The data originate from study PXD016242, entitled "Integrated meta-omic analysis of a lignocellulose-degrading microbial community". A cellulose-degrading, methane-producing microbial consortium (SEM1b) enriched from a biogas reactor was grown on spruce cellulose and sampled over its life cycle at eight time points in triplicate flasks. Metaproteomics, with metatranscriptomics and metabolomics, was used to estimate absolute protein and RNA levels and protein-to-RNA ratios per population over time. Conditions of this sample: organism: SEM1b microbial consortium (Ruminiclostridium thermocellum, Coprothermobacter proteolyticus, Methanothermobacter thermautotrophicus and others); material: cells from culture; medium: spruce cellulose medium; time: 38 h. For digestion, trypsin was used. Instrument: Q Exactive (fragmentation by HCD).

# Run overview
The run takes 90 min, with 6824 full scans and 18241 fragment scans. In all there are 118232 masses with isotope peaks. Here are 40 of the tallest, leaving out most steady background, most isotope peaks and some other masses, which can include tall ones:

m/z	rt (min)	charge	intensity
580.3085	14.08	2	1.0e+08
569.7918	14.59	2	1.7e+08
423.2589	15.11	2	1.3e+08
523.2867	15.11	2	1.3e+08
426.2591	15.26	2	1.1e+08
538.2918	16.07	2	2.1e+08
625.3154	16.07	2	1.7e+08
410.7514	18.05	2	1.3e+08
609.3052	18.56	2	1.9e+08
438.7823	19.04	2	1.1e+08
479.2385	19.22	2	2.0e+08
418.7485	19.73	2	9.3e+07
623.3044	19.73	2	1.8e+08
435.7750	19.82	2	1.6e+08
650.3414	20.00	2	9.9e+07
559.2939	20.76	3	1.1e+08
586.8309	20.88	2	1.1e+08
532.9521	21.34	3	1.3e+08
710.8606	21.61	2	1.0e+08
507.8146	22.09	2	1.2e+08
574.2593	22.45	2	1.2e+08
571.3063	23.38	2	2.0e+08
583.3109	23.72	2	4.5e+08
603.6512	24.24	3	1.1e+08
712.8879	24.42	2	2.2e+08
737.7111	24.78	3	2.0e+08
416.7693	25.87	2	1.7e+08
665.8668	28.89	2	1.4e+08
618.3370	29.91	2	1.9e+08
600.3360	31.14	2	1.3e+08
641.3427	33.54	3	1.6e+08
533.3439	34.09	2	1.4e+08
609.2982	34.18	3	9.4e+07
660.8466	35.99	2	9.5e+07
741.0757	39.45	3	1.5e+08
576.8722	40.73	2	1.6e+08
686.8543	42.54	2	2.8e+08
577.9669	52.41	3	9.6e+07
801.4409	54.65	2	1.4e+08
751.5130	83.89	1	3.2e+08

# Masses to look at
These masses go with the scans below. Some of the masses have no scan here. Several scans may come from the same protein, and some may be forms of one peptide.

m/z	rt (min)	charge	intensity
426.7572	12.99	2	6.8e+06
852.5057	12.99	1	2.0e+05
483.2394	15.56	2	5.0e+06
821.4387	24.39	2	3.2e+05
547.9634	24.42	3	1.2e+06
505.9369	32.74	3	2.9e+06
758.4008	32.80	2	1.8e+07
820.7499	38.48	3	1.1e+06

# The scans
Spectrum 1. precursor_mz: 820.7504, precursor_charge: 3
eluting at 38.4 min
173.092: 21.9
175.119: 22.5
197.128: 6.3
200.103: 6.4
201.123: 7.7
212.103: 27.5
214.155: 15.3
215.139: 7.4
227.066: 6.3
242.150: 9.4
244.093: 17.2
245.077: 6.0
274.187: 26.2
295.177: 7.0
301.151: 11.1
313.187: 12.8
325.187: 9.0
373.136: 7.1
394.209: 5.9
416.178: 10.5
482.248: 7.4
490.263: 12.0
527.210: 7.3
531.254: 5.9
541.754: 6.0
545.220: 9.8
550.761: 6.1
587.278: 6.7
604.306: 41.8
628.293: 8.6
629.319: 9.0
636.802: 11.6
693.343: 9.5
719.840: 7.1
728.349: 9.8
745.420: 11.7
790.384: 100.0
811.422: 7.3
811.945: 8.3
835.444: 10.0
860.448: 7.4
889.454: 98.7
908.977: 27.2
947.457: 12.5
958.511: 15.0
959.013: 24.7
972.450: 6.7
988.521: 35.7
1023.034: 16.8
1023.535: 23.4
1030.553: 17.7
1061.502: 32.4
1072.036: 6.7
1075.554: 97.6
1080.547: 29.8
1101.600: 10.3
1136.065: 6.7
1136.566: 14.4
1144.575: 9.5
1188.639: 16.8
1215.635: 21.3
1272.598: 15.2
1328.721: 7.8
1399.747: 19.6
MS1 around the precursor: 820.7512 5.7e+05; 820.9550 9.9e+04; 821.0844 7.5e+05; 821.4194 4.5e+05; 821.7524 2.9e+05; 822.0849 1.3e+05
Ions assigned: 175.119 [y1], 274.187 [y2], 490.263 [y4], 604.306 [y5], 790.384 [y6], 889.454 [y7], 988.521 [y8], 1075.554 [y9], 1188.639 [y10], 835.444 [y14 2+], 908.977 [y15 2+], 958.511 [y16 2+], 1023.034 [y17 2+], 1080.547 [y18 2+], 1144.575 [y19 2+], 173.092 [b2], 301.151 [b3], 416.178 [b4], 545.220 [b5], 947.457 [b8], 1061.502 [b9], 531.254 [b9 2+], 1272.598 [b11], 636.802 [b11 2+], 693.343 [b12 2+], 587.278 [y5-NH3], 1072.036 [y18-NH3 2+], 1136.065 [y19-NH3 2+], 527.210 [b5-H2O], 628.293 [b11-NH3 2+], 728.349 [b13-NH3 2+], 200.103 [AQ internal], 201.123 [IS internal], 212.103 [NP internal], 227.066 [DE-H2O internal], 244.093 [QD internal], 245.077 [DE internal], 325.187 [PNI internal], 373.136 [QDE internal], 482.248 [RNPN internal], 959.013 [y16 2+ 13C], 1023.535 [y17 2+ 13C], 1136.566 [y19-NH3 2+ 13C]
Ranking:
1. TAQDEVFRNPNISVVWNSEVR	very high
From: Thioredoxin reductase (Cthe_1946, A3DGT5, Acetivibrio thermocellus)

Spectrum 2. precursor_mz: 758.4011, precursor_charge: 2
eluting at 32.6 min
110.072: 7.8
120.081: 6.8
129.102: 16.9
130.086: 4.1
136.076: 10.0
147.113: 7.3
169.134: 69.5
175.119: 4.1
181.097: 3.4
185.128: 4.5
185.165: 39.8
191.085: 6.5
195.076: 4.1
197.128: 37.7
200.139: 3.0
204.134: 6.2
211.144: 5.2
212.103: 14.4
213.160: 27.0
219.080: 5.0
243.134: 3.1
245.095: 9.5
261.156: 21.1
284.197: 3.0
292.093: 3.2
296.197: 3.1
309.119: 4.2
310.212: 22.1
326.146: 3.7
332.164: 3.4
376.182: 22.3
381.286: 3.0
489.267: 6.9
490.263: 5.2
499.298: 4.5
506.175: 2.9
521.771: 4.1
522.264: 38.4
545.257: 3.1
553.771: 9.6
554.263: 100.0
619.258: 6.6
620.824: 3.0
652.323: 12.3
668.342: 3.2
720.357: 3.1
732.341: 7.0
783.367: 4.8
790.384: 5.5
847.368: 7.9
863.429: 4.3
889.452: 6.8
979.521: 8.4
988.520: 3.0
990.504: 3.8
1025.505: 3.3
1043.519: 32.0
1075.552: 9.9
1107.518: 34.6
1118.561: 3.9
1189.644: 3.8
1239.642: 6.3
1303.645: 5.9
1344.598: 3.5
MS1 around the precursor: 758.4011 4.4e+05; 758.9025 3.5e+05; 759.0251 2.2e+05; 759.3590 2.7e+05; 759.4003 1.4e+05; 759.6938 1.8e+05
Ions assigned: 175.119 [y1], 490.263 [y4], 790.384 [y6], 889.452 [y7], 988.520 [y8], 1075.552 [y9], 212.103 [b2], 326.146 [b3], 195.076 [b2-NH3], 309.119 [b3-NH3]
Ranking:
1. NPNISVVWNSEVR selected as M+2	high
From: Thioredoxin reductase (Cthe_1946, A3DGT5, Acetivibrio thermocellus)

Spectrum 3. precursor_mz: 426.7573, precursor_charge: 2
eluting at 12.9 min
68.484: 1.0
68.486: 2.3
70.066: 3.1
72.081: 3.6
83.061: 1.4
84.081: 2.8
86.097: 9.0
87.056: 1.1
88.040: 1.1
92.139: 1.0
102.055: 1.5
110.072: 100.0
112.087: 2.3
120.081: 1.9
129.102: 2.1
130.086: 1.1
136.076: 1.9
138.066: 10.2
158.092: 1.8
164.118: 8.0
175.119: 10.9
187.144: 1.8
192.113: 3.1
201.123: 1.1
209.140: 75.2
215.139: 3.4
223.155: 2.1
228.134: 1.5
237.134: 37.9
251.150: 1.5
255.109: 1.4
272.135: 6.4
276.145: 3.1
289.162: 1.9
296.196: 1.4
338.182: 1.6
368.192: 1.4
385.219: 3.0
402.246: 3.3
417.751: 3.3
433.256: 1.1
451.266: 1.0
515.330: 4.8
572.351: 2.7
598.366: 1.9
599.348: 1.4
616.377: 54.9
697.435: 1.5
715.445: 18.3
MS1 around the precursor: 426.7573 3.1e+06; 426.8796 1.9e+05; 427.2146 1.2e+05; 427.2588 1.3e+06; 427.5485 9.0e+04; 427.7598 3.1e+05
Ions assigned: 175.119 [y1], 289.162 [y2], 402.246 [y3], 515.330 [y4], 616.377 [y5], 715.445 [y6], 237.134 [b2], 338.182 [b3], 451.266 [b4], 158.092 [y1-NH3], 272.135 [y2-NH3], 385.219 [y3-NH3], 598.366 [y5-H2O], 599.348 [y5-NH3], 697.435 [y6-H2O], 433.256 [b4-H2O], 209.140 [a2], 417.751 [parent-H2O 2+], 187.144 [TI-CO internal], 201.123 [VT internal], 215.139 [TI internal], 228.134 [IN internal], 72.081 [imm. V], 86.097 [imm. L/I], 87.056 [imm. N], 110.072 [imm. H], 112.087 [imm. R-NH3]
Ranking:
1. HVTIINR	very high
From: Thioredoxin reductase (Cthe_1946, A3DGT5, Acetivibrio thermocellus)

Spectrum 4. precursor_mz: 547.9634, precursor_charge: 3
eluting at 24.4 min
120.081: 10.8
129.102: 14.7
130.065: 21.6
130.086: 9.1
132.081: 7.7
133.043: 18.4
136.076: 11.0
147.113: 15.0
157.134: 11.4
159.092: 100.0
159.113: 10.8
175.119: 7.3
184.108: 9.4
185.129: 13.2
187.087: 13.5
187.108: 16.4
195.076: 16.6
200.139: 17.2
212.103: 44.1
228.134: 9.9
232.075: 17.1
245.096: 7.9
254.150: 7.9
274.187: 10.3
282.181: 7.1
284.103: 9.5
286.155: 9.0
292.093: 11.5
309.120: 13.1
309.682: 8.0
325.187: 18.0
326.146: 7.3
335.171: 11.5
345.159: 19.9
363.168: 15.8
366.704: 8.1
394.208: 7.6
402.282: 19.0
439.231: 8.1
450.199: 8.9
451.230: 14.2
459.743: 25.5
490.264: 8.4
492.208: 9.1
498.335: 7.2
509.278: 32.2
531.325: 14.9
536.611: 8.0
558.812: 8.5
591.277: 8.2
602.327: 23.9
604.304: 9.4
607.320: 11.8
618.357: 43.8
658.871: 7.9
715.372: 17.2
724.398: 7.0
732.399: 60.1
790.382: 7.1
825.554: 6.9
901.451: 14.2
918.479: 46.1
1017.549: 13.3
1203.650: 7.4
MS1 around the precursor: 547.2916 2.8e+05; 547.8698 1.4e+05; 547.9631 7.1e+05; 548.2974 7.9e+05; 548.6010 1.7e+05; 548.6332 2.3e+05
Ions assigned: 147.113 [y1], 402.282 [y3], 531.325 [y4], 618.357 [y5], 309.682 [y5 2+], 732.399 [y6], 366.704 [y6 2+], 918.479 [y7], 459.743 [y7 2+], 1017.549 [y8], 509.278 [y8 2+], 558.812 [y9 2+], 1203.650 [y10], 602.327 [y10 2+], 658.871 [y11 2+], 212.103 [b2], 326.146 [b3], 439.231 [b4], 724.398 [b7], 129.102 [y1-H2O], 130.086 [y1-NH3], 715.372 [y6-NH3], 901.451 [y7-NH3], 451.230 [y7-NH3 2+], 195.076 [b2-NH3], 309.120 [b3-NH3], 607.320 [b6-H2O], 184.108 [a2], 159.113 [SV-CO internal], 187.108 [SV internal], 200.139 [NI-CO internal], 228.134 [NI internal], 286.155 [VW internal], 325.187 [PNI internal], 159.092 [imm. W]
Ranking:
1. NPNISVVWNSEVRK	very high
From: Thioredoxin reductase (Cthe_1946, A3DGT5, Acetivibrio thermocellus)

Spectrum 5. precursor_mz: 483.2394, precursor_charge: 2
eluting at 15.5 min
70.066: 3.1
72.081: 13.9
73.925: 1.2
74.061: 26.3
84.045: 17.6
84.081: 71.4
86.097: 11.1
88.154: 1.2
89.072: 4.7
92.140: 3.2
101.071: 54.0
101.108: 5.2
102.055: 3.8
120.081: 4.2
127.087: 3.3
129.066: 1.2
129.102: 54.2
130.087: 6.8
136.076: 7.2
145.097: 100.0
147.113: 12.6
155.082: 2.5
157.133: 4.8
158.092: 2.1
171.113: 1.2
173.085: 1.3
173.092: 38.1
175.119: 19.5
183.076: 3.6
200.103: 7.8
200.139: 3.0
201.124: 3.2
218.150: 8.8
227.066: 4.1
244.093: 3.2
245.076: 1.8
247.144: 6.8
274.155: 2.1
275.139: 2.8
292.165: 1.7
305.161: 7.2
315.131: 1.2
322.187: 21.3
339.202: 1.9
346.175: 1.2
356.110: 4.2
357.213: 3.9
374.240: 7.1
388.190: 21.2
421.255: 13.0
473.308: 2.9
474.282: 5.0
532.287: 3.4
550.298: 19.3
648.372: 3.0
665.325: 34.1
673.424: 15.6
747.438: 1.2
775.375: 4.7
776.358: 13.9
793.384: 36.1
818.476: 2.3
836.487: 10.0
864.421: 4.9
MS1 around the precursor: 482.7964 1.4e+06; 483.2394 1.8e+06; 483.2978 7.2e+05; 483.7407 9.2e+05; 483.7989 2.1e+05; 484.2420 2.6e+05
Ions assigned: 175.119 [y1], 322.187 [y2], 421.255 [y3], 550.298 [y4], 665.325 [y5], 793.384 [y6], 864.421 [y7], 173.092 [b2], 158.092 [y1-NH3], 305.161 [y2-NH3], 532.287 [y4-H2O], 775.375 [y6-H2O], 776.358 [y6-NH3], 388.190 [y6-H2O 2+], 155.082 [b2-H2O], 74.061 [a1], 145.097 [a2], 200.103 [AQ internal], 227.066 [DE-H2O internal], 244.093 [QD internal], 245.076 [DE internal], 247.144 [VF internal], 315.131 [AQD internal], 72.081 [imm. V], 84.045 [imm. E-H2O], 101.071 [imm. Q], 102.055 [imm. E], 120.081 [imm. F]
Ranking:
1. TAQDEVFR	very high
From: Thioredoxin reductase (Cthe_1946, A3DGT5, Acetivibrio thermocellus)
Looks chimeric with: KYSLVGVAK, 2+, precursor 482.80. Ions: 147.113 [y1], 218.150 [y2], 292.165 [b2], 374.240 [y4], 473.308 [y5], 648.372 [b6], 673.424 [y7], 747.438 [b7], 818.476 [b8], 836.487 [y8]

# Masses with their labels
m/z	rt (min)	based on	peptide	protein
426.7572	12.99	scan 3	HVTIINR	Thioredoxin reductase (A3DGT5)
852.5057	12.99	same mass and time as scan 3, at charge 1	HVTIINR	Thioredoxin reductase (A3DGT5)
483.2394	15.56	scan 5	TAQDEVFR	Thioredoxin reductase (A3DGT5)
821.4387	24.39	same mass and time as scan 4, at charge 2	NPNISVVWNSEVRK	Thioredoxin reductase (A3DGT5)
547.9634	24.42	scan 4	NPNISVVWNSEVRK	Thioredoxin reductase (A3DGT5)
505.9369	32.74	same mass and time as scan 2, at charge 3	NPNISVVWNSEVR selected as M+2	Thioredoxin reductase (A3DGT5)
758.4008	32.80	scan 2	NPNISVVWNSEVR selected as M+2	Thioredoxin reductase (A3DGT5)
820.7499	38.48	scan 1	TAQDEVFRNPNISVVWNSEVR	Thioredoxin reductase (A3DGT5)

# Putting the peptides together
- Scans 1, 2, 3, 4 and 5: 5 peptides of Thioredoxin reductase (Cthe_1946, A3DGT5, Acetivibrio thermocellus). These scans cover residues 288-294 and 303-324 of its 427 residues.